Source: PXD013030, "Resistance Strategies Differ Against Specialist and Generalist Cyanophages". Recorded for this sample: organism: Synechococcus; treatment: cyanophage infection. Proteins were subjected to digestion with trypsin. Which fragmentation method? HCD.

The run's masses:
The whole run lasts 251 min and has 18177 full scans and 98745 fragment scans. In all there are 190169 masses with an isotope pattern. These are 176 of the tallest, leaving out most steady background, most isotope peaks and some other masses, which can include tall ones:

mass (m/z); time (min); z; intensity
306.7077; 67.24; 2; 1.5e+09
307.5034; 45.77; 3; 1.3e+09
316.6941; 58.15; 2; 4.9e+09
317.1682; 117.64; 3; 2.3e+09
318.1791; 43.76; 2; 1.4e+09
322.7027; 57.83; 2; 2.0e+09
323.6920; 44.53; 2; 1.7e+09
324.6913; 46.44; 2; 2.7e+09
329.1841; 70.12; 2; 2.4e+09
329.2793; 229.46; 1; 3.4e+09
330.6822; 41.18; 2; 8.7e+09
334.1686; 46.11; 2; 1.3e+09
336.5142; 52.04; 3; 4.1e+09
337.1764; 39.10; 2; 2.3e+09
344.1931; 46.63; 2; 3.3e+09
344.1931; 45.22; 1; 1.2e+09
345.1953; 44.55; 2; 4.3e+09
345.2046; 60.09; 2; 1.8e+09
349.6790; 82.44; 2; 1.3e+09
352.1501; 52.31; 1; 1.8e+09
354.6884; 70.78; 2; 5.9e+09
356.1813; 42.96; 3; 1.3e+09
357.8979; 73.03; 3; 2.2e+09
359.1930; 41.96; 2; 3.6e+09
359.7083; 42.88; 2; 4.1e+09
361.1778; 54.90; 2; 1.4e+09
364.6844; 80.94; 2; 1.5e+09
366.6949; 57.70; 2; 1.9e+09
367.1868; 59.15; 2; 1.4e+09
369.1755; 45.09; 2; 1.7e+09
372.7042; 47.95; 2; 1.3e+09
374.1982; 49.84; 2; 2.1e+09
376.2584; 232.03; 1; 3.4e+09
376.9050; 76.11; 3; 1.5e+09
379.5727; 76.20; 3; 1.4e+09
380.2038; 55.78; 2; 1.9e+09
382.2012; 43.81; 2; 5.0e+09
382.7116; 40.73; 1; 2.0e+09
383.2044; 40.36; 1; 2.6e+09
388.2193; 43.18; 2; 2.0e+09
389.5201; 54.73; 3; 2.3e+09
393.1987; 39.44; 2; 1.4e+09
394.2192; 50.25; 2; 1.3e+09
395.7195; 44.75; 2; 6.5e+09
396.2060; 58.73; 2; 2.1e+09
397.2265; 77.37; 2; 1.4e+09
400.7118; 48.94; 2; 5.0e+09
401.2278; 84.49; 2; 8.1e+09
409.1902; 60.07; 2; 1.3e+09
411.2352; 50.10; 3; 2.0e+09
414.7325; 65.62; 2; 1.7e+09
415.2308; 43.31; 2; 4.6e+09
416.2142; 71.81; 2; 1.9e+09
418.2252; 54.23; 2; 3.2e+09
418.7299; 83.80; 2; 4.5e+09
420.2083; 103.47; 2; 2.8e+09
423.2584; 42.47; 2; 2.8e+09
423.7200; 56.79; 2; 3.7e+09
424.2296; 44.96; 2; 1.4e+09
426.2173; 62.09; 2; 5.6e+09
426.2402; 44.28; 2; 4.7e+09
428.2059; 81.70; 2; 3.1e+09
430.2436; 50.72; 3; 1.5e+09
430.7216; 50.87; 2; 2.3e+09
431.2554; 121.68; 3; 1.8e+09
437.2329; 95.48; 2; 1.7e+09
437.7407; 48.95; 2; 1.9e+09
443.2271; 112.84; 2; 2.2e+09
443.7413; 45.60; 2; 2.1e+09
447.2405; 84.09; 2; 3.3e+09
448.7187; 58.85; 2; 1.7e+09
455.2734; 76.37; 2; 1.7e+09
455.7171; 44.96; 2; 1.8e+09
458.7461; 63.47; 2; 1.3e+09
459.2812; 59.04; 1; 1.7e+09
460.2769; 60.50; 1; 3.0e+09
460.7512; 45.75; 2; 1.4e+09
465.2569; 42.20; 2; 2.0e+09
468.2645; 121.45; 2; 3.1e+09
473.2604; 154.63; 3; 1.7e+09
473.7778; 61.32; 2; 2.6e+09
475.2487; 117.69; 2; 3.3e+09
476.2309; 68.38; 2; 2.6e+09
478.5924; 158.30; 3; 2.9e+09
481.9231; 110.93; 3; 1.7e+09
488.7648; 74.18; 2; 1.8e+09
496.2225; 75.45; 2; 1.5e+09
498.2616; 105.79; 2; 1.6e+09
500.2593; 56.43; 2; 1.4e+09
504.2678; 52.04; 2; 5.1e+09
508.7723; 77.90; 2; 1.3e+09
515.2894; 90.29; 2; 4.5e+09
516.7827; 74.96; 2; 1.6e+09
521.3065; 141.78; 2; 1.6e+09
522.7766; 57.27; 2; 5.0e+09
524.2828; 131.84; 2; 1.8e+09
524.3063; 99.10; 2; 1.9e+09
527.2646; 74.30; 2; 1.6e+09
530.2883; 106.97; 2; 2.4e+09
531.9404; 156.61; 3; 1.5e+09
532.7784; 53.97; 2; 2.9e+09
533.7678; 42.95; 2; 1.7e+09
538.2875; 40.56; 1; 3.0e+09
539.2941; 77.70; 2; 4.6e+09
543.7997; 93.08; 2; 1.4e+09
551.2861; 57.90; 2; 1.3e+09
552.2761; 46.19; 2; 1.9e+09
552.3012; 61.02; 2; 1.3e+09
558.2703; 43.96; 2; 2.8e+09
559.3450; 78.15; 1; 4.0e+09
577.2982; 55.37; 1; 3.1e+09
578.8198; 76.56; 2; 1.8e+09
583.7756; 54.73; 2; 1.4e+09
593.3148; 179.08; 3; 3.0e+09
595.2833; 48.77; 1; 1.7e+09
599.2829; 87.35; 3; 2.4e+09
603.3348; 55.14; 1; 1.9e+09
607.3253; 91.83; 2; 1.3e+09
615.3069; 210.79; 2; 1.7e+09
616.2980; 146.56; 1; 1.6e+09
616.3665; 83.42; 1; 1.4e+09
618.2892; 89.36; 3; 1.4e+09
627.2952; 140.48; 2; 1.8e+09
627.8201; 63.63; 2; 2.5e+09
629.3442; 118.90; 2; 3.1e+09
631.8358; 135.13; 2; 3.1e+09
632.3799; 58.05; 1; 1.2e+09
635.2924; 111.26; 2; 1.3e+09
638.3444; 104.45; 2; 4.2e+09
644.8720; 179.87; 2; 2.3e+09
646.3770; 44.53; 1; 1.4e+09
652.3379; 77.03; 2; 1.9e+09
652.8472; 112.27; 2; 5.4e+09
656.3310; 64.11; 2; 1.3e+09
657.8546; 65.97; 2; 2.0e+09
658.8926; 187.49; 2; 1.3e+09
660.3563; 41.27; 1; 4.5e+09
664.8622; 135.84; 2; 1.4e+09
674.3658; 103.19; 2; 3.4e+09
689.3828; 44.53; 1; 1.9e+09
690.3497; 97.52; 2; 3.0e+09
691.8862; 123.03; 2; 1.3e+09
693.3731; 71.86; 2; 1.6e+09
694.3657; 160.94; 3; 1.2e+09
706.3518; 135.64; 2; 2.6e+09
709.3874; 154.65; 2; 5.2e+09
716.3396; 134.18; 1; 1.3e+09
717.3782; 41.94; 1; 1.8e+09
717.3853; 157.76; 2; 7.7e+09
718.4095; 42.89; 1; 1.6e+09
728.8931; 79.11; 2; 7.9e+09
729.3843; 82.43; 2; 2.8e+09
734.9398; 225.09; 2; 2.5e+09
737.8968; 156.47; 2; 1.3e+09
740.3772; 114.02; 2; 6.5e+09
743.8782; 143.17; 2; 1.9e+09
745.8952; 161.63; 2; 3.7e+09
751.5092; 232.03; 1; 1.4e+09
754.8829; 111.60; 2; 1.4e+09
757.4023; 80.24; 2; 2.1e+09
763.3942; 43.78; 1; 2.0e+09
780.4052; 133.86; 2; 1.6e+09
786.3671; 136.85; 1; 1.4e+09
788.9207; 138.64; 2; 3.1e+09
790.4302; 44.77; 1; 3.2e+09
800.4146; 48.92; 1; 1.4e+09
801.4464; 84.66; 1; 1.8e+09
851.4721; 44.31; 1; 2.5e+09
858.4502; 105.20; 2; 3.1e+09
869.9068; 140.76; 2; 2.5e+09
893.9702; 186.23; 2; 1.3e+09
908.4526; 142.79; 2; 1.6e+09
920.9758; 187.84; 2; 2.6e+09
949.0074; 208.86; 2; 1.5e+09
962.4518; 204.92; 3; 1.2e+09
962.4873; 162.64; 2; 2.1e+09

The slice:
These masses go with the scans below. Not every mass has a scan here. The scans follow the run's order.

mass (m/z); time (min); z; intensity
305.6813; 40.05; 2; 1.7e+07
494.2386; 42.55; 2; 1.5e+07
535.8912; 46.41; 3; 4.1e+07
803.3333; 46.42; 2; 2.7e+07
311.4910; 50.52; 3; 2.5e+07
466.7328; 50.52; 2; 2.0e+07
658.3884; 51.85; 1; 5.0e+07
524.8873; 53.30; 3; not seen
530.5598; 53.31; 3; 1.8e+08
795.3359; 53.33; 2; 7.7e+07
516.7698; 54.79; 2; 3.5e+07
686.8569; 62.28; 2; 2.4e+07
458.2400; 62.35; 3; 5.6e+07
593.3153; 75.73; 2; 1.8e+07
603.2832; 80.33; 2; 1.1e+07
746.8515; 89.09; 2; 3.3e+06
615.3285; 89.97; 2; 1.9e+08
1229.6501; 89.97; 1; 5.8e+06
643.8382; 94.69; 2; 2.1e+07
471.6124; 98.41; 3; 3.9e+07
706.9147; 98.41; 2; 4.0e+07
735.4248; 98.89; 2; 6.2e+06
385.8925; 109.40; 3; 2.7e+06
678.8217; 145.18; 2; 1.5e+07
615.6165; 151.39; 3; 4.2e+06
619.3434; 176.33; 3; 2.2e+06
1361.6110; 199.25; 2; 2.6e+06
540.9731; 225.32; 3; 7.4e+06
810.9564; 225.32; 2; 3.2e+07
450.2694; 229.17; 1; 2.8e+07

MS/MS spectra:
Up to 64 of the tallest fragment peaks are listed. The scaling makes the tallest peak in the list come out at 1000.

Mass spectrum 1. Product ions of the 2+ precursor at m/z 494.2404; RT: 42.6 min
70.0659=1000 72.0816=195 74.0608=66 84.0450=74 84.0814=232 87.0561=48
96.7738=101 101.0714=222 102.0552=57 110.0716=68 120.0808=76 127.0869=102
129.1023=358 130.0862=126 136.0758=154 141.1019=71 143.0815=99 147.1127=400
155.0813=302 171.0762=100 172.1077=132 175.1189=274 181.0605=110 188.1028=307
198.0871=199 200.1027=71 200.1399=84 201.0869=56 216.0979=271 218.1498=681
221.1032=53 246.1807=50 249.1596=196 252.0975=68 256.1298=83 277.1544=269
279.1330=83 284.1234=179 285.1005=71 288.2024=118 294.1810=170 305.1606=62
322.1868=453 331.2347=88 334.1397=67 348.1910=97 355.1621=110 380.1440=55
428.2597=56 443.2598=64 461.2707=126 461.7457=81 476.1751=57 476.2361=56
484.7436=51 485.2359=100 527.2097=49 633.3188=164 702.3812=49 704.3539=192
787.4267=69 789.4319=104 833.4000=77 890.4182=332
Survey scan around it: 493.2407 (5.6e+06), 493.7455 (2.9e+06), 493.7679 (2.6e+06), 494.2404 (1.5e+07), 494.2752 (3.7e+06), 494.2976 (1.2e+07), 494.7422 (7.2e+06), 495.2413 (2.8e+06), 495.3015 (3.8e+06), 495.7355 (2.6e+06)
Matched peaks:
| m/z | ion |
|---|---|
| 147.1127 | y1 +K |
| 246.1807 | y2 +V |
| 461.2707 | y4 +SQ |
| 633.3188 | y6 +GD |
| 704.3539 | y7 +A |
| 833.4000 | y8 +E |
| 890.4182 | y9 +G |
| 155.0813 | b2 +PG |
| 284.1234 | b3 +E |
| 355.1621 | b4 +A |
| 527.2097 | b6 +GD |
| 129.1023 | y1-H2O |
| 130.0862 | y1-NH3 |
| 443.2598 | y4-H2O |
| 127.0869 | a2 |
| 256.1298 | a3 |
| 485.2359 | precursor-H2O++ |
| 70.0659 | Imm-P |
| 72.0816 | Imm-V |
| 84.0450 | Imm-E-H2O |
| 84.0814 | Imm-K-NH3 |
| 101.0714 | Imm-Q |
| 102.0552 | Imm-E |
What it could be:
1. PGEAGDSQVK (confident)

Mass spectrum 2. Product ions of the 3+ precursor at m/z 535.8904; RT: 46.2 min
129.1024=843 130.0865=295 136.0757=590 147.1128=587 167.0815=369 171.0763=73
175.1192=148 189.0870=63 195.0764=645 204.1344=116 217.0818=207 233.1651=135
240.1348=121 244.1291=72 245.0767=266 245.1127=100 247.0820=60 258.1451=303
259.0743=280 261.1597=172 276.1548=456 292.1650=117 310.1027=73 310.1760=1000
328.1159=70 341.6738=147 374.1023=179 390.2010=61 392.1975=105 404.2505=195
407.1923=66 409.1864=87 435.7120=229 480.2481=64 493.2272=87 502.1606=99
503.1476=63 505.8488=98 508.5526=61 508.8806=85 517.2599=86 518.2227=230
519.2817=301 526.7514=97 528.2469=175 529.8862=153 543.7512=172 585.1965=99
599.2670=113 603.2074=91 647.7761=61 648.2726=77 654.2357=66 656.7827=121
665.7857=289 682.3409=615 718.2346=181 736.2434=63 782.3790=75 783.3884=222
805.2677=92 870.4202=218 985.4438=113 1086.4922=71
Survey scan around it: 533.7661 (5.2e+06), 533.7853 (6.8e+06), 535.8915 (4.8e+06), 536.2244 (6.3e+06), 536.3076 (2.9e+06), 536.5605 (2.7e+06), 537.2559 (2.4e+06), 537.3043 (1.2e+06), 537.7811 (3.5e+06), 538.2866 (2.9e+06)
Matched peaks:
| m/z | ion |
|---|---|
| 147.1128 | y1 +K |
| 276.1548 | y2 +E |
| 404.2505 | y3 +K |
| 519.2817 | y4 +D |
| 682.3409 | y5 +Y |
| 341.6738 | y5++ |
| 783.3884 | y6 +T |
| 392.1975 | y6++ |
| 870.4202 | y7 +S |
| 435.7120 | y7++ |
| 985.4438 | y8 +D |
| 493.2272 | y8++ |
| 1086.4922 | y9 +T |
| 543.7512 | y9++ |
| 665.7857 | y11++ +DE |
| 736.2434 | b6 |
| 129.1024 | y1-H2O |
| 130.0865 | y1-NH3 |
| 258.1451 | y2-H2O |
| 599.2670 | y10-H2O++ |
| 656.7827 | y11-H2O++ |
| 259.0743 | b2-NH3 |
| 374.1023 | b3-NH3 |
| 502.1606 | b4-H2O |
| 503.1476 | b4-NH3 |
| 603.2074 | b5-H2O |
| 718.2346 | b6-H2O |
| 805.2677 | b7-H2O |
| 529.8862 | precursor-H2O+++ |
| 171.0763 | internal ST-H2O |
| 189.0870 | internal ST |
| 217.0818 | internal TD |
| 244.1291 | internal DK |
| 245.0767 | internal DE |
| 407.1923 | internal YDK |
| 136.0757 | Imm-Y |
What it could be:
1. QM(+15.99)DETDSTYDKEK (confident)

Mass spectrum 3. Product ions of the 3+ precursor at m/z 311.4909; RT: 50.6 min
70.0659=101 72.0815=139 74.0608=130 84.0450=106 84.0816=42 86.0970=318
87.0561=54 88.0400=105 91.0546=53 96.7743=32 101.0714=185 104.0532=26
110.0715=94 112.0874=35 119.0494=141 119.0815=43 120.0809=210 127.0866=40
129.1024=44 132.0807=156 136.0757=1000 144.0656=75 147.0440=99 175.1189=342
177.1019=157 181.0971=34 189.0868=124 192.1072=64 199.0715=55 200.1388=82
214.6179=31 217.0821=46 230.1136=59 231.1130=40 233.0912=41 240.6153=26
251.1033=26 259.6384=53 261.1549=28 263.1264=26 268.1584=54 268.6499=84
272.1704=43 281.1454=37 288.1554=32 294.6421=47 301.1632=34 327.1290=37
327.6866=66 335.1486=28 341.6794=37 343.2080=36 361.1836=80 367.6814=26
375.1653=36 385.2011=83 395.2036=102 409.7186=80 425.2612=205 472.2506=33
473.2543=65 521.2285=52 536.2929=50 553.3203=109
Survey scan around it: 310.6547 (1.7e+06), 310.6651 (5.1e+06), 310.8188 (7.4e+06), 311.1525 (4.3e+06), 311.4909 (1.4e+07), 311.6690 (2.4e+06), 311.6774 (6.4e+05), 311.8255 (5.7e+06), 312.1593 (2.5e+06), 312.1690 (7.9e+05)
Matched peaks:
| m/z | ion |
|---|---|
| 175.1189 | y1 +R |
| 425.2612 | y3 +IH |
| 553.3203 | y4 +Q |
| 327.6866 | y5++ +T |
| 385.2011 | y6++ +D |
| 536.2929 | y4-NH3 |
| 268.6499 | y4-NH3++ |
| 251.1033 | a2 |
| 189.0868 | internal DT-CO |
| 199.0715 | internal DT-H2O |
| 217.0821 | internal DT |
| 230.1136 | internal TQ |
| 74.0608 | Imm-T |
| 84.0450 | Imm-Q-NH3 |
| 86.0970 | Imm-L/I |
| 88.0400 | Imm-D |
| 101.0714 | Imm-Q |
| 110.0715 | Imm-H |
| 112.0874 | Imm-R-NH3 |
| 136.0757 | Imm-Y |
What it could be:
1. YDTQIHR (confident)

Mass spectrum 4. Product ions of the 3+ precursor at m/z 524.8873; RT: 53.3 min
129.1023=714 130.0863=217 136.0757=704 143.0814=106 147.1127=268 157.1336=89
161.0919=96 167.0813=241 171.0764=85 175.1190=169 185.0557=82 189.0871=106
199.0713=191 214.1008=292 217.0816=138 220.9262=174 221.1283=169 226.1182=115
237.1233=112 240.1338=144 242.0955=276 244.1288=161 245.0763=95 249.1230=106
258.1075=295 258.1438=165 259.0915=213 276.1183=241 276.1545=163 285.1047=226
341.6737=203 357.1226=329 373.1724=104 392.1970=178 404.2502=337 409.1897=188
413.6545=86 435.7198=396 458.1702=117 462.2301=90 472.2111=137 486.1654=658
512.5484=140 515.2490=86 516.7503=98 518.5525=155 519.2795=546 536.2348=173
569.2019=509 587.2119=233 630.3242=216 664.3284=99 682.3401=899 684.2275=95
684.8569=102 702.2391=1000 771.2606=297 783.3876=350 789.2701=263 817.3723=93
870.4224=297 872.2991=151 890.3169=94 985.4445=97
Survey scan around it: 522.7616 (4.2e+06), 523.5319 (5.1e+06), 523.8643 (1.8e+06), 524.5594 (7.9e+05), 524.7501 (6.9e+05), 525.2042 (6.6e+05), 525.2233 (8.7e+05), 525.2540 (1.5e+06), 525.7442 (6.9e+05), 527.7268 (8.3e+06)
Compared with scan 2, this peptide measures about 33.01 Da lighter. Recurring here: that scan's y3, y4, y5, y5++, y6, y6++, y7 and y8.
Matched peaks:
| m/z | ion |
|---|---|
| 147.1127 | y1 +K |
| 276.1545 | y2 +E |
| 404.2502 | y3 +K |
| 519.2795 | y4 +D |
| 682.3401 | y5 +Y |
| 341.6737 | y5++ |
| 783.3876 | y6 +T |
| 392.1970 | y6++ |
| 870.4224 | y7 +S |
| 985.4445 | y8 +D |
| 129.1023 | y1-H2O |
| 130.0863 | y1-NH3 |
| 258.1438 | y2-H2O |
| 664.3284 | y5-H2O |
| 373.1724 | internal DKE |
| 536.2348 | internal YDKE |
| 136.0757 | Imm-Y |
What it could be:
1. (-17.03)-QMDETDSTYDKEK (probable)

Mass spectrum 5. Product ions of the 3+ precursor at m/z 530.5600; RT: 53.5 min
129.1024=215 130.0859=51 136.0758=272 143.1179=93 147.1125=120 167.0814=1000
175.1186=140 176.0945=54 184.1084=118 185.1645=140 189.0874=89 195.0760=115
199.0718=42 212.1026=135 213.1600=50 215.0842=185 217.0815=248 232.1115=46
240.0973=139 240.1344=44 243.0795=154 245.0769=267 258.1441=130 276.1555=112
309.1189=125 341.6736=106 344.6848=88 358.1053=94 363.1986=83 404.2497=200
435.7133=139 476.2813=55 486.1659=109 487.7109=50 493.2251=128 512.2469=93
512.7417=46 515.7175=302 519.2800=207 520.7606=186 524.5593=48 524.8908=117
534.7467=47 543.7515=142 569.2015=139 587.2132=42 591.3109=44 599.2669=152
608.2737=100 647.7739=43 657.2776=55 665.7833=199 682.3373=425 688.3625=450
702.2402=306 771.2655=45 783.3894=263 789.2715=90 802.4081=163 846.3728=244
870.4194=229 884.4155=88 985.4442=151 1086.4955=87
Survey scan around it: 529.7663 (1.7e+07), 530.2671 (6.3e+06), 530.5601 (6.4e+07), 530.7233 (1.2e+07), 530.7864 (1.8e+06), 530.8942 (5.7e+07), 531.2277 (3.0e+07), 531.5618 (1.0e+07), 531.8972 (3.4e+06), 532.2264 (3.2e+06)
Against scan 2, this peptide measures about 15.99 Da lighter. Recurring here: scan 2's y6, y7, y7++, y8, y8++, y9, y9++ and y11++.
Matched peaks:
| m/z | ion |
|---|---|
| 147.1125 | y1 +K |
| 276.1555 | y2 +E |
| 404.2497 | y3 +K |
| 519.2800 | y4 +D |
| 682.3373 | y5 +Y |
| 341.6736 | y5++ |
| 783.3894 | y6 +T |
| 870.4194 | y7 +S |
| 435.7133 | y7++ |
| 985.4442 | y8 +D |
| 493.2251 | y8++ |
| 1086.4955 | y9 +T |
| 543.7515 | y9++ |
| 608.2737 | y10++ +E |
| 665.7833 | y11++ +D |
| 129.1024 | y1-H2O |
| 130.0859 | y1-NH3 |
| 258.1441 | y2-H2O |
| 534.7467 | y9-H2O++ |
| 599.2669 | y10-H2O++ |
| 657.2776 | y11-NH3++ |
| 243.0795 | b2-NH3 |
| 358.1053 | b3-NH3 |
| 486.1659 | b4-H2O |
| 587.2132 | b5-H2O |
| 702.2402 | b6-H2O |
| 789.2715 | b7-H2O |
| 232.1115 | a2 |
| 524.5593 | precursor-H2O+++ |
| 189.0874 | internal ST |
| 199.0718 | internal TD-H2O |
| 217.0815 | internal TD |
| 245.0769 | internal DE |
| 136.0758 | Imm-Y |
What it could be:
1. QMDETDSTYDKEK (confident)

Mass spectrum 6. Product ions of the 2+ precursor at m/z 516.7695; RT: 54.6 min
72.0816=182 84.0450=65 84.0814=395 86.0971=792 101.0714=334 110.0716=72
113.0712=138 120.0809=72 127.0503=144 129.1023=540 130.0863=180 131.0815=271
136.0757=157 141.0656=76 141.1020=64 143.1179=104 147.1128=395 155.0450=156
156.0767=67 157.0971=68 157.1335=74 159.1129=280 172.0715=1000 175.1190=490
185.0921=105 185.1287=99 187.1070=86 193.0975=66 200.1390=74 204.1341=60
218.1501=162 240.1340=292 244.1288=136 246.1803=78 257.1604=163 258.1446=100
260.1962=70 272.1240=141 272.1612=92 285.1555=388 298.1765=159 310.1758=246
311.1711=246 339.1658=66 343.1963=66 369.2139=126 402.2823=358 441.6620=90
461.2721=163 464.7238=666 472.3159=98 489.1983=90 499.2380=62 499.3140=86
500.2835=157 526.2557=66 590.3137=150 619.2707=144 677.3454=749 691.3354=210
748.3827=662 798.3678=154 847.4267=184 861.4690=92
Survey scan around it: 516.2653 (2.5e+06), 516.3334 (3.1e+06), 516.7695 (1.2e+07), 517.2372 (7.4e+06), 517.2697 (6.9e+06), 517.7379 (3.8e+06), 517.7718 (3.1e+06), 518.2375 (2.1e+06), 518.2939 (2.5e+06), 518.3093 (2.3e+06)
Matched peaks:
| m/z | ion |
|---|---|
| 147.1128 | y1 +K |
| 218.1501 | y2 +A |
| 461.2721 | y5 +GSV |
| 590.3137 | y6 +E |
| 677.3454 | y7 +S |
| 748.3827 | y8 +A |
| 861.4690 | y9 +L |
| 172.0715 | b2 +GN |
| 285.1555 | b3 +L |
| 129.1023 | y1-H2O |
| 130.0863 | y1-NH3 |
| 200.1390 | y2-H2O |
| 155.0450 | b2-NH3 |
| 339.1658 | b4-NH3 |
| 798.3678 | b9-NH3 |
| 257.1604 | a3 |
| 157.1335 | internal LA-CO |
| 159.1129 | internal SV-CO |
| 185.1287 | internal LA |
| 187.1070 | internal SV |
| 240.1340 | internal SVA-H2O |
| 244.1288 | internal GSV |
| 258.1446 | internal SVA |
| 272.1612 | internal LAS |
| 72.0816 | Imm-V |
| 84.0450 | Imm-E-H2O |
| 84.0814 | Imm-K-NH3 |
| 86.0971 | Imm-L/I |
What it could be:
1. GNLASEGSVAK (confident)

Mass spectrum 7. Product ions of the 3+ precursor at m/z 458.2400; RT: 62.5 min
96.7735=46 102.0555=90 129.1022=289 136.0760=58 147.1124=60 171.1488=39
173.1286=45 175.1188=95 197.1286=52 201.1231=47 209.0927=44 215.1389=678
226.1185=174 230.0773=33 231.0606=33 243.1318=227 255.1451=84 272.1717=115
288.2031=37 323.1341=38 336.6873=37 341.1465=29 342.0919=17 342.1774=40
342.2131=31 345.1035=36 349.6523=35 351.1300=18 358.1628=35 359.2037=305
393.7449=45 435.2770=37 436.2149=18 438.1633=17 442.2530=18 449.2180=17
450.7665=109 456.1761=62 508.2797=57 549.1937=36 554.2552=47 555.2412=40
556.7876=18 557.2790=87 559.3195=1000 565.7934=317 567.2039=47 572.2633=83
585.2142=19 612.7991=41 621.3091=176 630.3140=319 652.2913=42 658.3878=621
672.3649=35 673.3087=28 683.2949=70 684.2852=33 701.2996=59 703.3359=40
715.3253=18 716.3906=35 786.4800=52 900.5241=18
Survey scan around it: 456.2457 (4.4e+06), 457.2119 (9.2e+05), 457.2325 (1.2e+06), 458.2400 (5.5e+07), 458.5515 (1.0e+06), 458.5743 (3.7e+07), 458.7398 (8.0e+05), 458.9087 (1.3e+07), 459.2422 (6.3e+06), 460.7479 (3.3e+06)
Matched peaks:
| m/z | ion |
|---|---|
| 175.1188 | y1 +R |
| 272.1717 | y2 +P |
| 359.2037 | y3 +S |
| 559.3195 | y5 +TV |
| 658.3878 | y6 +V |
| 786.4800 | y7 +K |
| 393.7449 | y7++ |
| 900.5241 | y8 +N |
| 450.7665 | y8++ |
| 508.2797 | y9++ +D |
| 565.7934 | y10++ +D |
| 630.3140 | y11++ +E |
| 243.1318 | b2 +LE |
| 358.1628 | b3 +D |
| 715.3253 | b6 +DNK |
| 255.1451 | y2-NH3 |
| 342.1774 | y3-NH3 |
| 442.2530 | y8-NH3++ |
| 556.7876 | y10-H2O++ |
| 557.2790 | y10-NH3++ |
| 621.3091 | y11-H2O++ |
| 349.6523 | b6-NH3++ |
| 449.2180 | b8-H2O++ |
| 215.1389 | a2 |
| 173.1286 | internal VT-CO |
| 201.1231 | internal VT |
| 230.0773 | internal DN |
| 231.0606 | internal DD |
| 342.2131 | internal NKV |
| 345.1035 | internal DDN |
| 102.0555 | Imm-E |
What it could be:
1. LEDDNKVTVSPR (confident)

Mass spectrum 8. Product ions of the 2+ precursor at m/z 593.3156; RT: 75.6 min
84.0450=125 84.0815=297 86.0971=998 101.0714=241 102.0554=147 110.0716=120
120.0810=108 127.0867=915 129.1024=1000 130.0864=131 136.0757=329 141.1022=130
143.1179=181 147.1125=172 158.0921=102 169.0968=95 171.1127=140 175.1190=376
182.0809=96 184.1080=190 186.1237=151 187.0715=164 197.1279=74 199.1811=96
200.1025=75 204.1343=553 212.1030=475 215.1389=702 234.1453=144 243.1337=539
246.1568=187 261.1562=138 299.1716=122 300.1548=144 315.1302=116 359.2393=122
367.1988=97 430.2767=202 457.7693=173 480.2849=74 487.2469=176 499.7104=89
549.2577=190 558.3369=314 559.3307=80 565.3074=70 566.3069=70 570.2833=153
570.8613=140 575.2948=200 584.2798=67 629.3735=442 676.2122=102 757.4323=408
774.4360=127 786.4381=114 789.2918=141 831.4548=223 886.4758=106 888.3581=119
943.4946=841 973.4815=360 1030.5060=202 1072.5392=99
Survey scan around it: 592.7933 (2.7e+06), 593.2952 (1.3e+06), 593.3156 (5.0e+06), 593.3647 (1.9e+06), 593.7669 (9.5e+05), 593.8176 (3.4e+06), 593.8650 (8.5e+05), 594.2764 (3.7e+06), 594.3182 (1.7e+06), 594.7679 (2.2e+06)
Matched peaks:
| m/z | ion |
|---|---|
| 175.1190 | y1 +R |
| 246.1568 | y2 +A |
| 359.2393 | y3 +L |
| 430.2767 | y4 +A |
| 558.3369 | y5 +Q |
| 629.3735 | y6 +A |
| 757.4323 | y7 +Q |
| 886.4758 | y8 +E |
| 943.4946 | y9 +G |
| 1072.5392 | y10 +E |
| 243.1337 | b2 +LE |
| 300.1548 | b3 +G |
| 158.0921 | y1-NH3 |
| 215.1389 | a2 |
| 315.1302 | internal GEQ |
| 84.0450 | Imm-E-H2O |
| 86.0971 | Imm-L/I |
| 101.0714 | Imm-Q |
| 102.0554 | Imm-E |
What it could be:
1. LEGEQAQALAR (confident)

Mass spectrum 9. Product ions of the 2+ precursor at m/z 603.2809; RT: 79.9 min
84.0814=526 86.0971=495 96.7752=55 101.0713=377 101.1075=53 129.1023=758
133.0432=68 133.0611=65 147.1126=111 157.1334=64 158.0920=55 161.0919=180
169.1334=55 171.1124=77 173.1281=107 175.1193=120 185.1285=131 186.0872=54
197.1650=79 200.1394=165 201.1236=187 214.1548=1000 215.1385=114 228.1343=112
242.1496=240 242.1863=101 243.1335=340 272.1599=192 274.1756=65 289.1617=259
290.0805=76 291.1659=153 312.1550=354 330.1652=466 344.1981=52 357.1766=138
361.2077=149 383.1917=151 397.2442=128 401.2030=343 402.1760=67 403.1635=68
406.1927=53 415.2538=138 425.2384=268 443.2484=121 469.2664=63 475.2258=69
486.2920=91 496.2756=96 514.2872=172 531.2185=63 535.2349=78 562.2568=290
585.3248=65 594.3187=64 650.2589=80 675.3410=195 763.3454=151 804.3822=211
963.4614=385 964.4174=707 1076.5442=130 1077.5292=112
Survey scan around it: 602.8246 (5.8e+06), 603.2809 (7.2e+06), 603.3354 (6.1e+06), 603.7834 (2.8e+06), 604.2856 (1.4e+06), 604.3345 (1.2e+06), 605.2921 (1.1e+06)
Matched peaks:
| m/z | ion |
|---|---|
| 175.1193 | y1 +R |
| 289.1617 | y2 +N |
| 475.2258 | y4 +AD |
| 562.2568 | y5 +S |
| 675.3410 | y6 +L |
| 804.3822 | y7 +E |
| 964.4174 | y8 +C(+57.02) |
| 242.1496 | b2 +(+57.02)-AL |
| 402.1760 | b3 +C(+57.02) |
| 531.2185 | b4 +E |
| 158.0920 | y1-NH3 |
| 101.0713 | a1 |
| 214.1548 | a2 |
| 272.1599 | internal LSA |
| 312.1550 | internal ELS-H2O |
| 330.1652 | internal ELS |
| 401.2030 | internal ELSA |
| 403.1635 | internal LC(+57.02)E |
| 86.0971 | Imm-L/I |
| 133.0432 | Imm-C(cam) |
What it could be:
1. (+57.02)-ALC(+57.02)ELSADNR (likely)

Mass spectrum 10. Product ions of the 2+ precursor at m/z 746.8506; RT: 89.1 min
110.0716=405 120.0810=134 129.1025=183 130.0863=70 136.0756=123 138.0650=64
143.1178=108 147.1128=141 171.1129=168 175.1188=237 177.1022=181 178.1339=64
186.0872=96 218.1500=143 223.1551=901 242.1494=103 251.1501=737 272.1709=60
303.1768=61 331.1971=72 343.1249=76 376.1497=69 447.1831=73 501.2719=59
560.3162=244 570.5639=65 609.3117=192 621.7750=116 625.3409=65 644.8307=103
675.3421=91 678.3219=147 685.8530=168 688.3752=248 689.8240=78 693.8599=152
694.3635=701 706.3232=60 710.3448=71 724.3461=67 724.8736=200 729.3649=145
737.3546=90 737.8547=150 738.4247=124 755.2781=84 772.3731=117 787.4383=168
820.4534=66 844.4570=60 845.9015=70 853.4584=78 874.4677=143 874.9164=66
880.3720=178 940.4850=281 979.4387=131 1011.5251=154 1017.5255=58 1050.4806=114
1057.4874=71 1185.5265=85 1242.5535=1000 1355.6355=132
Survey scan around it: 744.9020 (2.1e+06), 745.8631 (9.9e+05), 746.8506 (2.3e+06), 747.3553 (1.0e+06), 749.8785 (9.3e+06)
Matched peaks:
| m/z | ion |
|---|---|
| 175.1188 | y1 +R |
| 625.3409 | y5 |
| 738.4247 | y6 +L |
| 853.4584 | y7 +D |
| 1185.5265 | y10 +GC(+57.02)D |
| 1242.5535 | y11 +G |
| 621.7750 | y11++ |
| 1355.6355 | y12 +I |
| 678.3219 | y12++ |
| 251.1501 | b2 +HI |
| 755.2781 | b7 |
| 223.1551 | a2 |
| 110.0716 | Imm-H |
What it could be:
1. HIGGC(+57.02)DDLHALER (confident)

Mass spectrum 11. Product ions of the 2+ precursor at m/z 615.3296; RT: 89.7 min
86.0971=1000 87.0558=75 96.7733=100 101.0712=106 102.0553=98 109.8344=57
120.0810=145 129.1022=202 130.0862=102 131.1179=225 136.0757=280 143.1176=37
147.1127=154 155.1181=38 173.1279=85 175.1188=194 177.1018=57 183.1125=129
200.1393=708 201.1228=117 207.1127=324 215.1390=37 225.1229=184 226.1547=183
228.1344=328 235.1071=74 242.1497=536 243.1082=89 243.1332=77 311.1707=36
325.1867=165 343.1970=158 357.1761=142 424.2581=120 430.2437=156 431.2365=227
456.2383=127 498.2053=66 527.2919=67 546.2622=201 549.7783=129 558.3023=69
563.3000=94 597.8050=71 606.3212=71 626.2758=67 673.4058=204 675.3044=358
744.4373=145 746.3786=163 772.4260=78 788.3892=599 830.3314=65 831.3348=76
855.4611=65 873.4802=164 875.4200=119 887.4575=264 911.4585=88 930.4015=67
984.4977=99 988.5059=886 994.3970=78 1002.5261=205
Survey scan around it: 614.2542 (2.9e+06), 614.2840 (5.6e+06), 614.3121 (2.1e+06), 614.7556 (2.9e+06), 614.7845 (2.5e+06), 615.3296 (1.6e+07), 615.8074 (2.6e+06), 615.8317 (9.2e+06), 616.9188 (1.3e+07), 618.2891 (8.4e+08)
Matched peaks:
| m/z | ion |
|---|---|
| 175.1188 | y1 +R |
| 431.2365 | y5 |
| 546.2622 | y6 +D |
| 675.3044 | y7 +E |
| 788.3892 | y8 +L |
| 887.4575 | y9 +V |
| 988.5059 | y10 +T |
| 242.1497 | b2 +IQ |
| 343.1970 | b3 +T |
| 984.4977 | b10 |
| 549.7783 | y11-H2O++ |
| 225.1229 | b2-NH3 |
| 325.1867 | b3-H2O |
| 424.2581 | b4-H2O |
| 606.3212 | precursor-H2O++ |
| 173.1279 | internal TV-CO |
| 183.1125 | internal TV-H2O |
| 201.1228 | internal TV |
| 215.1390 | internal LE-CO |
| 243.1332 | internal LE |
| 86.0971 | Imm-L/I |
| 101.0712 | Imm-Q |
| 102.0553 | Imm-E |
What it could be:
1. IQTVLEDGGAAR (confident)

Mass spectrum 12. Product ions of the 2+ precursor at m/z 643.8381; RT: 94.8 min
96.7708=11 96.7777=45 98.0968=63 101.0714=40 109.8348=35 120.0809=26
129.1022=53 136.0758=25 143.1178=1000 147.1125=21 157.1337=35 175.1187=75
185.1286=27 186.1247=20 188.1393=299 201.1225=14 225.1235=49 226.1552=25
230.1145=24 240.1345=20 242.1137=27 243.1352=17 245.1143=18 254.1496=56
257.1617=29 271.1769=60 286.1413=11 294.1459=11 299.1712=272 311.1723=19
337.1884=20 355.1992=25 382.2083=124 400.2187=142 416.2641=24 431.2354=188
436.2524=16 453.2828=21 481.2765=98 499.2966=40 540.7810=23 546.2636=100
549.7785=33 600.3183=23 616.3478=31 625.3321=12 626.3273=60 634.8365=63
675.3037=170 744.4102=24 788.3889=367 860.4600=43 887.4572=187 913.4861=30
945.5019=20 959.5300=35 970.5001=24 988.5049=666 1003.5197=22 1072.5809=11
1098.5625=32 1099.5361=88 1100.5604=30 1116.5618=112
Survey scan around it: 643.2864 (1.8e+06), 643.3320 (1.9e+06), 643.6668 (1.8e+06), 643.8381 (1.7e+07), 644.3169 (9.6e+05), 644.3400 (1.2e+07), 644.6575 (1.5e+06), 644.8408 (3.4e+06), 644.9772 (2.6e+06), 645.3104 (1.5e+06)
Against scan 11, the neutral mass is about 57.02 Da heavier. Recurring here: scan 11's y1, y5, y6, y7, y8, y9 and y10. Shifted by that mass: scan 11's b2 to 299.1712, b3 to 400.2187.
Matched peaks:
| m/z | ion |
|---|---|
| 175.1187 | y1 +R |
| 431.2354 | y5 |
| 546.2636 | y6 +D |
| 675.3037 | y7 +E |
| 788.3889 | y8 +L |
| 887.4572 | y9 +V |
| 988.5049 | y10 +T |
| 1116.5618 | y11 +Q |
| 299.1712 | b2 +(+57.02)-IQ |
| 400.2187 | b3 +T |
| 1098.5625 | y11-H2O |
| 1099.5361 | y11-NH3 |
| 549.7785 | y11-H2O++ |
| 382.2083 | b3-H2O |
| 481.2765 | b4-H2O |
| 143.1178 | a1 |
| 271.1769 | a2 |
| 634.8365 | precursor-H2O++ |
| 201.1225 | internal TV |
| 225.1235 | internal LE-H2O |
| 230.1145 | internal QT |
| 243.1352 | internal LE |
| 101.0714 | Imm-Q |
What it could be:
1. (+57.02)-IQTVLEDGGAAR (probable)

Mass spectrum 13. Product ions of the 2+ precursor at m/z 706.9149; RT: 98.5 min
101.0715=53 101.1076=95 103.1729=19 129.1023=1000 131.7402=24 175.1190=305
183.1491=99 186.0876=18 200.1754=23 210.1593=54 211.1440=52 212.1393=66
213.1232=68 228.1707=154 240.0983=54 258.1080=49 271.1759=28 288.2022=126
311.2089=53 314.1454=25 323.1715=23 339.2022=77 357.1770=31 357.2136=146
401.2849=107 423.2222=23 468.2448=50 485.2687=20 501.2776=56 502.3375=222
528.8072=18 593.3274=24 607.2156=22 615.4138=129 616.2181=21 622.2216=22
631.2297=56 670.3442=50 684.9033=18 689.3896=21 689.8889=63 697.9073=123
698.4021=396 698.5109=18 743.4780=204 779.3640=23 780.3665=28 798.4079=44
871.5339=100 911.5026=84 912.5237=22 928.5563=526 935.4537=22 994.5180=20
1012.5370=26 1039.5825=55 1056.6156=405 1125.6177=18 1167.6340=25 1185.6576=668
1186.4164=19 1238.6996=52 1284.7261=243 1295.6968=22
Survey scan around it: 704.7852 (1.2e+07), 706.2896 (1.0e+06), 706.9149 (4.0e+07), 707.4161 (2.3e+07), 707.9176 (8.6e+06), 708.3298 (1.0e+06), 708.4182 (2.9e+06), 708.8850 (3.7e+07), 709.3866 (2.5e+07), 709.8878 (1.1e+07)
Matched peaks:
| m/z | ion |
|---|---|
| 175.1190 | y1 +R |
| 288.2022 | y2 +L |
| 401.2849 | y3 +L |
| 502.3375 | y4 +T |
| 615.4138 | y5 +I |
| 743.4780 | y6 +Q |
| 871.5339 | y7 +Q |
| 928.5563 | y8 +G |
| 1056.6156 | y9 +Q |
| 528.8072 | y9++ |
| 1185.6576 | y10 +E |
| 593.3274 | y10++ |
| 1284.7261 | y11 +V |
| 228.1707 | b2 +KV |
| 357.2136 | b3 +E |
| 485.2687 | b4 +Q |
| 670.3442 | b6 +GQ |
| 798.4079 | b7 +Q |
| 911.5026 | b8 +I |
| 1012.5370 | b9 +T |
| 1125.6177 | b10 +L |
| 1238.6996 | b11 +L |
| 271.1759 | y2-NH3 |
| 1039.5825 | y9-NH3 |
| 1167.6340 | y10-H2O |
| 210.1593 | b2-H2O |
| 211.1440 | b2-NH3 |
| 339.2022 | b3-H2O |
| 468.2448 | b4-NH3 |
| 994.5180 | b9-H2O |
| 101.1076 | a1 |
| 200.1754 | a2 |
| 697.9073 | precursor-H2O++ |
| 698.4021 | precursor-NH3++ |
| 186.0876 | internal QG |
| 240.0983 | internal EQ-H2O |
| 258.1080 | internal EQ |
| 314.1454 | internal QGQ |
| 357.1770 | internal VEQ |
| 101.0715 | Imm-Q |
What it could be:
1. KVEQGQQITLLR (confident)

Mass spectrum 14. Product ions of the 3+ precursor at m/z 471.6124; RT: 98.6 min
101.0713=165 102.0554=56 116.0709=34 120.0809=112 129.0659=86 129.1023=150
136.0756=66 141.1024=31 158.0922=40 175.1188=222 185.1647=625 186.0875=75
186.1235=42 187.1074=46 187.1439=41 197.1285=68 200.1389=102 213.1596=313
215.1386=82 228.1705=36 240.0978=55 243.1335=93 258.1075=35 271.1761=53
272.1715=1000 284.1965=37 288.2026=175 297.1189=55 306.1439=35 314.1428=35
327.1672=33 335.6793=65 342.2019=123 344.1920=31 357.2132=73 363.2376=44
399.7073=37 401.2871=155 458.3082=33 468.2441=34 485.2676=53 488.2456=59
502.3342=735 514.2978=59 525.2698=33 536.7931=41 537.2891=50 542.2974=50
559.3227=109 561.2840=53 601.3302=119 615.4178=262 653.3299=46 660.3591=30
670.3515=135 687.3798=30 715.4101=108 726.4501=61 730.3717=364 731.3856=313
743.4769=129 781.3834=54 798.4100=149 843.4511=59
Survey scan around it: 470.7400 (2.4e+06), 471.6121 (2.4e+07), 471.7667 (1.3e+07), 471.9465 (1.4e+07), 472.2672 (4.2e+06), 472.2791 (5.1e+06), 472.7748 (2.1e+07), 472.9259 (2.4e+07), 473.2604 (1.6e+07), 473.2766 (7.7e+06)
The same neutral mass as scan 13, in a different charge state and at about the same time. Recurring here: that scan's b6, b7, y1, y2, y3, y4, y5 and y6.
Matched peaks:
| m/z | ion |
|---|---|
| 175.1188 | y1 +R |
| 288.2026 | y2 +L |
| 401.2871 | y3 +L |
| 502.3342 | y4 +T |
| 615.4178 | y5 +I |
| 743.4769 | y6 +Q |
| 228.1705 | b2 +KV |
| 357.2132 | b3 +E |
| 485.2676 | b4 +Q |
| 542.2974 | b5 +G |
| 670.3515 | b6 +Q |
| 335.6793 | b6++ |
| 798.4100 | b7 +Q |
| 399.7073 | b7++ |
| 158.0922 | y1-NH3 |
| 271.1761 | y2-NH3 |
| 726.4501 | y6-NH3 |
| 363.2376 | y6-H2O++ |
| 468.2441 | b4-NH3 |
| 525.2698 | b5-NH3 |
| 653.3299 | b6-NH3 |
| 327.1672 | b6-NH3++ |
| 781.3834 | b7-NH3 |
| 514.2978 | a5 |
| 314.1428 | internal QGQ |
| 101.0713 | Imm-Q |
| 102.0554 | Imm-E |
What it could be:
1. KVEQGQQITLLR (confident)

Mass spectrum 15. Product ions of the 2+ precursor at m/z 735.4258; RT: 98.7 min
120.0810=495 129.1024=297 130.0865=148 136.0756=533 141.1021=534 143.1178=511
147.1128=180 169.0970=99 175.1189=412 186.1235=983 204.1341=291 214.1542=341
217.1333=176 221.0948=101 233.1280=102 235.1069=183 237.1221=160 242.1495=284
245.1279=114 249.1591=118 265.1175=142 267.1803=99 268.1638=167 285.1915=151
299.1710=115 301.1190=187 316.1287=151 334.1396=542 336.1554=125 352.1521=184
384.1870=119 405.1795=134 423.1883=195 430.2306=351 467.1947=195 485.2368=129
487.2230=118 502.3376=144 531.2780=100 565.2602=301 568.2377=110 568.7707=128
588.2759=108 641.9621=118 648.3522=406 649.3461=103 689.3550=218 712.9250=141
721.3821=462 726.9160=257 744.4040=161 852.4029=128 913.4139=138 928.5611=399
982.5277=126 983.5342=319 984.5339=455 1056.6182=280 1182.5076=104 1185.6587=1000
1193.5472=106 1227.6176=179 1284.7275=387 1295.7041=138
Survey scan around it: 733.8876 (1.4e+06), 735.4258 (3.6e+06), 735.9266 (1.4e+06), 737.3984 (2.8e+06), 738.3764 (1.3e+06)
Against scan 14, this peptide measures about 57.02 Da heavier. Shared peaks include that scan's y1 and y4. Moved by the same mass: scan 14's b2 to 285.1915.
Matched peaks:
| m/z | ion |
|---|---|
| 175.1189 | y1 +R |
| 502.3376 | y4 +TLL |
| 928.5611 | y8 |
| 1056.6182 | y9 +Q |
| 1185.6587 | y10 +E |
| 1284.7275 | y11 +V |
| 285.1915 | b2 +K(+57.02)V |
| 267.1803 | b2-H2O |
| 268.1638 | b2-NH3 |
| 726.9160 | precursor-NH3++ |
What it could be:
1. K(+57.02)VEQGQQITLLR (likely)
2. (+57.02)-KVEQGQQITLLR (unlikely)

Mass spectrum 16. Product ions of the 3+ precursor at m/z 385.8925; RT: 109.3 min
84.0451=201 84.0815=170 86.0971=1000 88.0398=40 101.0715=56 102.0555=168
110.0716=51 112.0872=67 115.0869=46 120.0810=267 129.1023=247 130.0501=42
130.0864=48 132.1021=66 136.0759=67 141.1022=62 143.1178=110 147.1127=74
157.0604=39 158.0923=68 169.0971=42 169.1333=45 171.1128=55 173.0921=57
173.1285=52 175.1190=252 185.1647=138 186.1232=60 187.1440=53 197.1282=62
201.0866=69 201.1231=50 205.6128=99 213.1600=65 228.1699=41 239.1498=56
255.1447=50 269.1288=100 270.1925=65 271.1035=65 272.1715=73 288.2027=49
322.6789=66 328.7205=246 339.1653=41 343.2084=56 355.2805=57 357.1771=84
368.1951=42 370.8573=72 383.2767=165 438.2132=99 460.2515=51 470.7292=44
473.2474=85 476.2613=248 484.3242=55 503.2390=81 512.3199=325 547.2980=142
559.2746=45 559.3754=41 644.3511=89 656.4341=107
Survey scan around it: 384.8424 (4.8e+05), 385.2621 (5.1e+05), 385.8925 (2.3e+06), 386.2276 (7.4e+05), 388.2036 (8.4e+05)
Matched peaks:
| m/z | ion |
|---|---|
| 272.1715 | y2 +RP |
| 476.2613 | y4 +GF |
| 547.2980 | y5 +A |
| 644.3511 | y6 +P |
| 322.6789 | y6++ |
| 270.1925 | b2 +RL |
| 383.2767 | b3 +I |
| 512.3199 | b4 +E |
| 255.1447 | y2-NH3 |
| 355.2805 | a3 |
| 484.3242 | a4 |
| 84.0451 | Imm-E-H2O |
| 86.0971 | Imm-L/I |
| 102.0555 | Imm-E |
| 112.0872 | Imm-R-NH3 |
| 120.0810 | Imm-F |
What it could be:
1. RLIEPAGFRP (confident)

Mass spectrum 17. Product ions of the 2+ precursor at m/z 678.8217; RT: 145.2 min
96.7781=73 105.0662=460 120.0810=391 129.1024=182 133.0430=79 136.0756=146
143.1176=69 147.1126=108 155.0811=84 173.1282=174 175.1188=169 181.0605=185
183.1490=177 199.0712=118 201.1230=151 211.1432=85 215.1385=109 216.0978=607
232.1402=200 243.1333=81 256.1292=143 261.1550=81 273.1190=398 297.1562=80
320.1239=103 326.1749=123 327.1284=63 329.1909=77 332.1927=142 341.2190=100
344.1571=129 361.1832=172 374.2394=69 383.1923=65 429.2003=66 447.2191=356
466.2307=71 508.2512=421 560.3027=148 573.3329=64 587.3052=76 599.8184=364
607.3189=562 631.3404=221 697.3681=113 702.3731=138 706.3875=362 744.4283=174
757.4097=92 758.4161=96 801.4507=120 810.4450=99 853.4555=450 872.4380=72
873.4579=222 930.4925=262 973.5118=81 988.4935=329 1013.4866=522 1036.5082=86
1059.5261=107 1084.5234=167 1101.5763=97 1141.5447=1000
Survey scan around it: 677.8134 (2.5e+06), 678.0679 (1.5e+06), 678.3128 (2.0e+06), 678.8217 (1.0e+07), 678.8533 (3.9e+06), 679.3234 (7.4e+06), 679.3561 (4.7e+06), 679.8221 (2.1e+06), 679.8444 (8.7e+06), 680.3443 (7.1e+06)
Matched peaks:
| m/z | ion |
|---|---|
| 175.1188 | y1 +R |
| 232.1402 | y2 +G |
| 361.1832 | y3 +E |
| 508.2512 | y4 +F |
| 607.3189 | y5 +V |
| 706.3875 | y6 +V |
| 853.4555 | y7 +F |
| 1013.4866 | y8 +C(+57.02) |
| 1084.5234 | y9 +A |
| 1141.5447 | y10 +G |
| 216.0978 | b2 +SQ |
| 273.1190 | b3 +G |
| 344.1571 | b4 +A |
| 199.0712 | b2-NH3 |
| 327.1284 | b4-NH3 |
| 120.0810 | Imm-F |
| 133.0430 | Imm-C(cam) |
What it could be:
1. SQGAC(+57.02)FVVFEGR (confident)

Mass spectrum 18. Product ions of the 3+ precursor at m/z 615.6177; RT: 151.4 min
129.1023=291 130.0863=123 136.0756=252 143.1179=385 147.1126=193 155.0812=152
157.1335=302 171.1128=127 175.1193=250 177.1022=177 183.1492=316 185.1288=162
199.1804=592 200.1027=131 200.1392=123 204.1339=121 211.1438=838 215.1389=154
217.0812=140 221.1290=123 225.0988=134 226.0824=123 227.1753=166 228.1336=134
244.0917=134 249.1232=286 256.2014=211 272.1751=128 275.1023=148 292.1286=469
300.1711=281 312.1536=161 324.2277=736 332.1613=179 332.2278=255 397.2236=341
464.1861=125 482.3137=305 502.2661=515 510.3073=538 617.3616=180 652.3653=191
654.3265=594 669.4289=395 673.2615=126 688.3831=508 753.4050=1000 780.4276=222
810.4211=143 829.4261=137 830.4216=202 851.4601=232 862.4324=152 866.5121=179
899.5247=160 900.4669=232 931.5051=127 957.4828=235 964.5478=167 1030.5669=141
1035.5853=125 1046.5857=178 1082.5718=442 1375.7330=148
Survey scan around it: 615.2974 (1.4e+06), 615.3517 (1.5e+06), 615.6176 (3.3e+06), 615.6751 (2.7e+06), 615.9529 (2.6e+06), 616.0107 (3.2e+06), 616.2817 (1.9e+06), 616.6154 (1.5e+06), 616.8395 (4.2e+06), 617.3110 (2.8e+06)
Matched peaks:
| m/z | ion |
|---|---|
| 147.1126 | y1 +K |
| 204.1339 | y3++ +FL |
| 654.3265 | y5 +SC(+57.02) |
| 753.4050 | y6 +V |
| 900.4669 | y7 +F |
| 957.4828 | y8 +G |
| 225.0988 | b2 +SH |
| 673.2615 | b6 |
| 129.1023 | y1-H2O |
| 130.0863 | y1-NH3 |
| 464.1861 | b9-H2O++ |
What it could be:
1. SHTM(+15.99)AENTGFVSC(+57.02)FLK (confident)

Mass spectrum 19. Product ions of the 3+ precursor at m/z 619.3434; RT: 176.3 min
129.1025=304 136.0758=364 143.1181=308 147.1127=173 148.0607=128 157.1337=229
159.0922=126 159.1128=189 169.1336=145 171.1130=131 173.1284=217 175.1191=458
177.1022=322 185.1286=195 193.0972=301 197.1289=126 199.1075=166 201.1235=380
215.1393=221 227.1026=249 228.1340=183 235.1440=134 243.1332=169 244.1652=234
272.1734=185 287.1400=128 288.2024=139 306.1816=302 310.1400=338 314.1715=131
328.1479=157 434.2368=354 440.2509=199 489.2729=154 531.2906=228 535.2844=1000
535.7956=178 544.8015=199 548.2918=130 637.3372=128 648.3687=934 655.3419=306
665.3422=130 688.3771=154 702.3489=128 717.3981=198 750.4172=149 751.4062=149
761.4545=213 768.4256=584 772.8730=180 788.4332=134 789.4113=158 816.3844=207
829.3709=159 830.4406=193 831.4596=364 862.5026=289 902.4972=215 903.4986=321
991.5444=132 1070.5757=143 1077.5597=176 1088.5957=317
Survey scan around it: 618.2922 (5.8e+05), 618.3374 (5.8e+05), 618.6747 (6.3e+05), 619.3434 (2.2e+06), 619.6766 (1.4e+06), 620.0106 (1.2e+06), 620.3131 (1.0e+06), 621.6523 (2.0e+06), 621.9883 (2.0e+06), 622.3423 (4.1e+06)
Matched peaks:
| m/z | ion |
|---|---|
| 175.1191 | y1 +R |
| 434.2368 | y4 +STA |
| 535.2844 | y5 +T |
| 648.3687 | y6 +L |
| 761.4545 | y7 +L |
| 862.5026 | y8 +T |
| 991.5444 | y9 +E |
| 1088.5957 | y10 +P |
| 544.8015 | y10++ |
| 199.1075 | b2 +PT |
| 440.2509 | b4 +LQ |
| 655.3419 | b6 +SQ |
| 768.4256 | b7 +L |
| 1070.5757 | y10-H2O |
| 535.7956 | y10-H2O++ |
| 637.3372 | b6-H2O |
| 750.4172 | b7-H2O |
| 751.4062 | b7-NH3 |
| 1077.5597 | b10-H2O |
| 171.1130 | a2 |
| 197.1289 | internal TL-H2O |
| 215.1393 | internal TL |
| 227.1026 | internal PE |
| 310.1400 | internal PET-H2O |
| 328.1479 | internal PET |
What it could be:
1. PTLQSQLPETLLTSTAR (confident)

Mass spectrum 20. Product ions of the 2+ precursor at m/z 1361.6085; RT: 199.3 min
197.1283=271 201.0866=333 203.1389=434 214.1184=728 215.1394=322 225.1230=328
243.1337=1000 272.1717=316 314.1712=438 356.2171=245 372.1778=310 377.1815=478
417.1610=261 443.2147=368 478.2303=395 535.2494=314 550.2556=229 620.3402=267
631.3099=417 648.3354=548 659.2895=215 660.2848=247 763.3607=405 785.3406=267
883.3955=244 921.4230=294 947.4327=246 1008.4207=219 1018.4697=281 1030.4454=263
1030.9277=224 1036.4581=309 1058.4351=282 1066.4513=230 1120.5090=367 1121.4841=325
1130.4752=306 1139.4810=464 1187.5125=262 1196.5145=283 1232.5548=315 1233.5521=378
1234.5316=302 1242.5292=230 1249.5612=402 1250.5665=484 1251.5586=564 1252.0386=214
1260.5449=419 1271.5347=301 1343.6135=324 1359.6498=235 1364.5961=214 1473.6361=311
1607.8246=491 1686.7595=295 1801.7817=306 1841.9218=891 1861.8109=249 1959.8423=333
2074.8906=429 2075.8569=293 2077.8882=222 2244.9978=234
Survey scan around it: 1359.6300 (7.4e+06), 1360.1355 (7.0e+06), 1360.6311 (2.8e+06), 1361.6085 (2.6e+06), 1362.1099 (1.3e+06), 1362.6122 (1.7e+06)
Matched peaks:
| m/z | ion |
|---|---|
| 203.1389 | y2 +LA |
| 883.3955 | y8 |
| 1473.6361 | y13 |
| 1686.7595 | y16 +GGV |
| 1801.7817 | y17 +D |
| 1959.8423 | y19 +GT |
| 2074.8906 | y20 +D |
| 2244.9978 | y22 +GI |
| 214.1184 | b2 +VN |
| 377.1815 | b3 +Y |
| 478.2303 | b4 +T |
| 535.2494 | b5 +G |
| 648.3354 | b6 +I |
| 763.3607 | b7 +D |
| 921.4230 | b9 +GT |
| 1036.4581 | b10 +D |
| 1249.5612 | b13 +GGV |
| 2077.8882 | b20 |
| 314.1712 | y3-H2O |
| 631.3099 | b6-NH3 |
| 1232.5548 | b13-NH3 |
| 620.3402 | a6 |
| 356.2171 | internal LEL |
| 372.1778 | internal ELE |
| 443.2147 | internal AELE |
| 1233.5521 | b13-NH3 iso1 |
| 1250.5665 | b13 iso1 |
What it could be:
1. VNYTGIDGTDGGVNTNNFSEAELELA, carrying a sodium ion in place of a proton (+21.982 Da) at an undetermined site (possible)

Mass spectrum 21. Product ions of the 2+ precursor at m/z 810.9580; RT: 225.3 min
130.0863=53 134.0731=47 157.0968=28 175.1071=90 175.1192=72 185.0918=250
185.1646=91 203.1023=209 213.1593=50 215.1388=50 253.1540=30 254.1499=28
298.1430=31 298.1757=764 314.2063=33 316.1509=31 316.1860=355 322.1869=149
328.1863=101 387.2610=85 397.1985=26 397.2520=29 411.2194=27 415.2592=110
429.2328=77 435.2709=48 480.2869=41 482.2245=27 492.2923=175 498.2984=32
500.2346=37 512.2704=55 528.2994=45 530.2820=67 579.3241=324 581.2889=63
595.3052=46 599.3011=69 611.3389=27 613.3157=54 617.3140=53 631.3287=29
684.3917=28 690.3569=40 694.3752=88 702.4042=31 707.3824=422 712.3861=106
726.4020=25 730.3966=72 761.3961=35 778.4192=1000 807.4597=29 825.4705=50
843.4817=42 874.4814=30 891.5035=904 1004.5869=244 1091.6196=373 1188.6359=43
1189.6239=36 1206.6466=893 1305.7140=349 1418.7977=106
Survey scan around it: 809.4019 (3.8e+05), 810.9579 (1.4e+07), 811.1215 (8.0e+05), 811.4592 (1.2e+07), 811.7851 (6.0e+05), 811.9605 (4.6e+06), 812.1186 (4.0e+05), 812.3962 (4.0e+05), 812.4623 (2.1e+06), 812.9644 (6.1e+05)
Matched peaks:
| m/z | ion |
|---|---|
| 175.1192 | y1 +R |
| 322.1869 | y2 +F |
| 435.2709 | y3 +I |
| 492.2923 | y4 +G |
| 579.3241 | y5 +S |
| 707.3824 | y6 +Q |
| 778.4192 | y7 +A |
| 891.5035 | y8 +L |
| 1004.5869 | y9 +L |
| 1091.6196 | y10 +S |
| 1206.6466 | y11 +D |
| 1305.7140 | y12 +V |
| 1418.7977 | y13 +L |
| 203.1023 | b2 +TT |
| 316.1860 | b3 +L |
| 415.2592 | b4 +V |
| 530.2820 | b5 +D |
| 617.3140 | b6 +S |
| 730.3966 | b7 +L |
| 843.4817 | b8 +L |
| 690.3569 | y6-NH3 |
| 761.3961 | y7-NH3 |
| 874.4814 | y8-NH3 |
| 1188.6359 | y11-H2O |
| 1189.6239 | y11-NH3 |
| 185.0918 | b2-H2O |
| 298.1757 | b3-H2O |
| 512.2704 | b5-H2O |
| 599.3011 | b6-H2O |
| 712.3861 | b7-H2O |
| 825.4705 | b8-H2O |
| 175.1071 | a2 |
| 387.2610 | a4 |
| 702.4042 | a7 |
| 185.1646 | internal LV-CO |
| 213.1593 | internal LV |
| 215.1388 | internal TL |
| 314.2063 | internal TLV |
| 316.1509 | internal DSL |
| 328.1863 | internal LVD |
| 429.2328 | internal TLVD |
What it could be:
1. TTLVDSLLAQSGIFR (probable)

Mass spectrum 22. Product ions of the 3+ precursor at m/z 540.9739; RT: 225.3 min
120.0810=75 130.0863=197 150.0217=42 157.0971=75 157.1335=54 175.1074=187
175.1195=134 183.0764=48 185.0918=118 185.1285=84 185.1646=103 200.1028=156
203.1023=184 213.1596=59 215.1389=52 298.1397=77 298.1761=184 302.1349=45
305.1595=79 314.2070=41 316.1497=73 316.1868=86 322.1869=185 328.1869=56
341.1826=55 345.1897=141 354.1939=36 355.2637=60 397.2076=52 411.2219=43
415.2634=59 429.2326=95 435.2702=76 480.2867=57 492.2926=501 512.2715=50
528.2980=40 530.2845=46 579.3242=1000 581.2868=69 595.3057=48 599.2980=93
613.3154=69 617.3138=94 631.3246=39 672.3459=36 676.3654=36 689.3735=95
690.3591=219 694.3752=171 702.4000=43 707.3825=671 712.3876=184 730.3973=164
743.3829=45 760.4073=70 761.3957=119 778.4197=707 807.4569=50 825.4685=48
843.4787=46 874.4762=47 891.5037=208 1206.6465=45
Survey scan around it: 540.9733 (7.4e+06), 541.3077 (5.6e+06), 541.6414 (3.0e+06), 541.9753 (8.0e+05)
The same neutral mass as scan 21, at another charge and at about the same time. Recurring here: that scan's y2, y3, y4, y5, y6, y7, y8 and y11.
Matched peaks:
| m/z | ion |
|---|---|
| 175.1195 | y1 +R |
| 322.1869 | y2 +F |
| 435.2702 | y3 +I |
| 492.2926 | y4 +G |
| 579.3242 | y5 +S |
| 707.3825 | y6 +Q |
| 354.1939 | y6++ |
| 778.4197 | y7 +A |
| 891.5037 | y8 +L |
| 1206.6465 | y11 +DSL |
| 203.1023 | b2 +TT |
| 316.1868 | b3 +L |
| 530.2845 | b5 +VD |
| 617.3138 | b6 +S |
| 730.3973 | b7 +L |
| 843.4787 | b8 +L |
| 305.1595 | y2-NH3 |
| 689.3735 | y6-H2O |
| 690.3591 | y6-NH3 |
| 345.1897 | y6-H2O++ |
| 760.4073 | y7-H2O |
| 761.3957 | y7-NH3 |
| 874.4762 | y8-NH3 |
| 185.0918 | b2-H2O |
| 298.1761 | b3-H2O |
| 512.2715 | b5-H2O |
| 599.2980 | b6-H2O |
| 712.3876 | b7-H2O |
| 825.4685 | b8-H2O |
| 175.1074 | a2 |
| 702.4000 | a7 |
| 157.1335 | internal LA-CO |
| 185.1285 | internal LA |
| 185.1646 | internal LV-CO |
| 200.1028 | internal AQ |
| 213.1596 | internal LV |
| 215.1389 | internal TL |
| 298.1397 | internal DSL-H2O |
| 302.1349 | internal VDS |
| 314.2070 | internal TLV |
| 316.1497 | internal DSL |
| 328.1869 | internal LVD |
| 429.2326 | internal TLVD |
| 120.0810 | Imm-F |
What it could be:
1. TTLVDSLLAQSGIFR (probable)

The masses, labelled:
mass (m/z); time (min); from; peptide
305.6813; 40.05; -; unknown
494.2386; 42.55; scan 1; PGEAGDSQVK
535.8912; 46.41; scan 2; QM(+15.99)DETDSTYDKEK
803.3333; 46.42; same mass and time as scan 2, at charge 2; QM(+15.99)DETDSTYDKEK
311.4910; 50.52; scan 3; YDTQIHR
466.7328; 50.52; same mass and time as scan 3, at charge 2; YDTQIHR
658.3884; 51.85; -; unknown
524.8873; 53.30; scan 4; (-17.03)-QMDETDSTYDKEK
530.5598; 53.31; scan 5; QMDETDSTYDKEK
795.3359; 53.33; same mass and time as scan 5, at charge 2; QMDETDSTYDKEK
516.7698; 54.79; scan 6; GNLASEGSVAK
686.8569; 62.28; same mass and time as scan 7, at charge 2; LEDDNKVTVSPR
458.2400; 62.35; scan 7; LEDDNKVTVSPR
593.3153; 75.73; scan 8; LEGEQAQALAR
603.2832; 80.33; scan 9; (+57.02)-ALC(+57.02)ELSADNR (uncertain)
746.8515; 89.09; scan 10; HIGGC(+57.02)DDLHALER
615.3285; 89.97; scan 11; IQTVLEDGGAAR
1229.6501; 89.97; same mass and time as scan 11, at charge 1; IQTVLEDGGAAR
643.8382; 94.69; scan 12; (+57.02)-IQTVLEDGGAAR
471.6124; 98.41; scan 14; KVEQGQQITLLR
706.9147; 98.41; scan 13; KVEQGQQITLLR
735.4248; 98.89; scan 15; K(+57.02)VEQGQQITLLR (site uncertain)
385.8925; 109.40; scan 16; RLIEPAGFRP
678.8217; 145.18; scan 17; SQGAC(+57.02)FVVFEGR
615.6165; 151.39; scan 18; SHTM(+15.99)AENTGFVSC(+57.02)FLK
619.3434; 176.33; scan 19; PTLQSQLPETLLTSTAR
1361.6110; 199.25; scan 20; VNYTGIDGTDGGVNTNNFSEAELELA with a sodium ion in place of a proton (+21.982 Da) (unlocalised) (only a guess)
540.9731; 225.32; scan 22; TTLVDSLLAQSGIFR
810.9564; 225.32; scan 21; TTLVDSLLAQSGIFR
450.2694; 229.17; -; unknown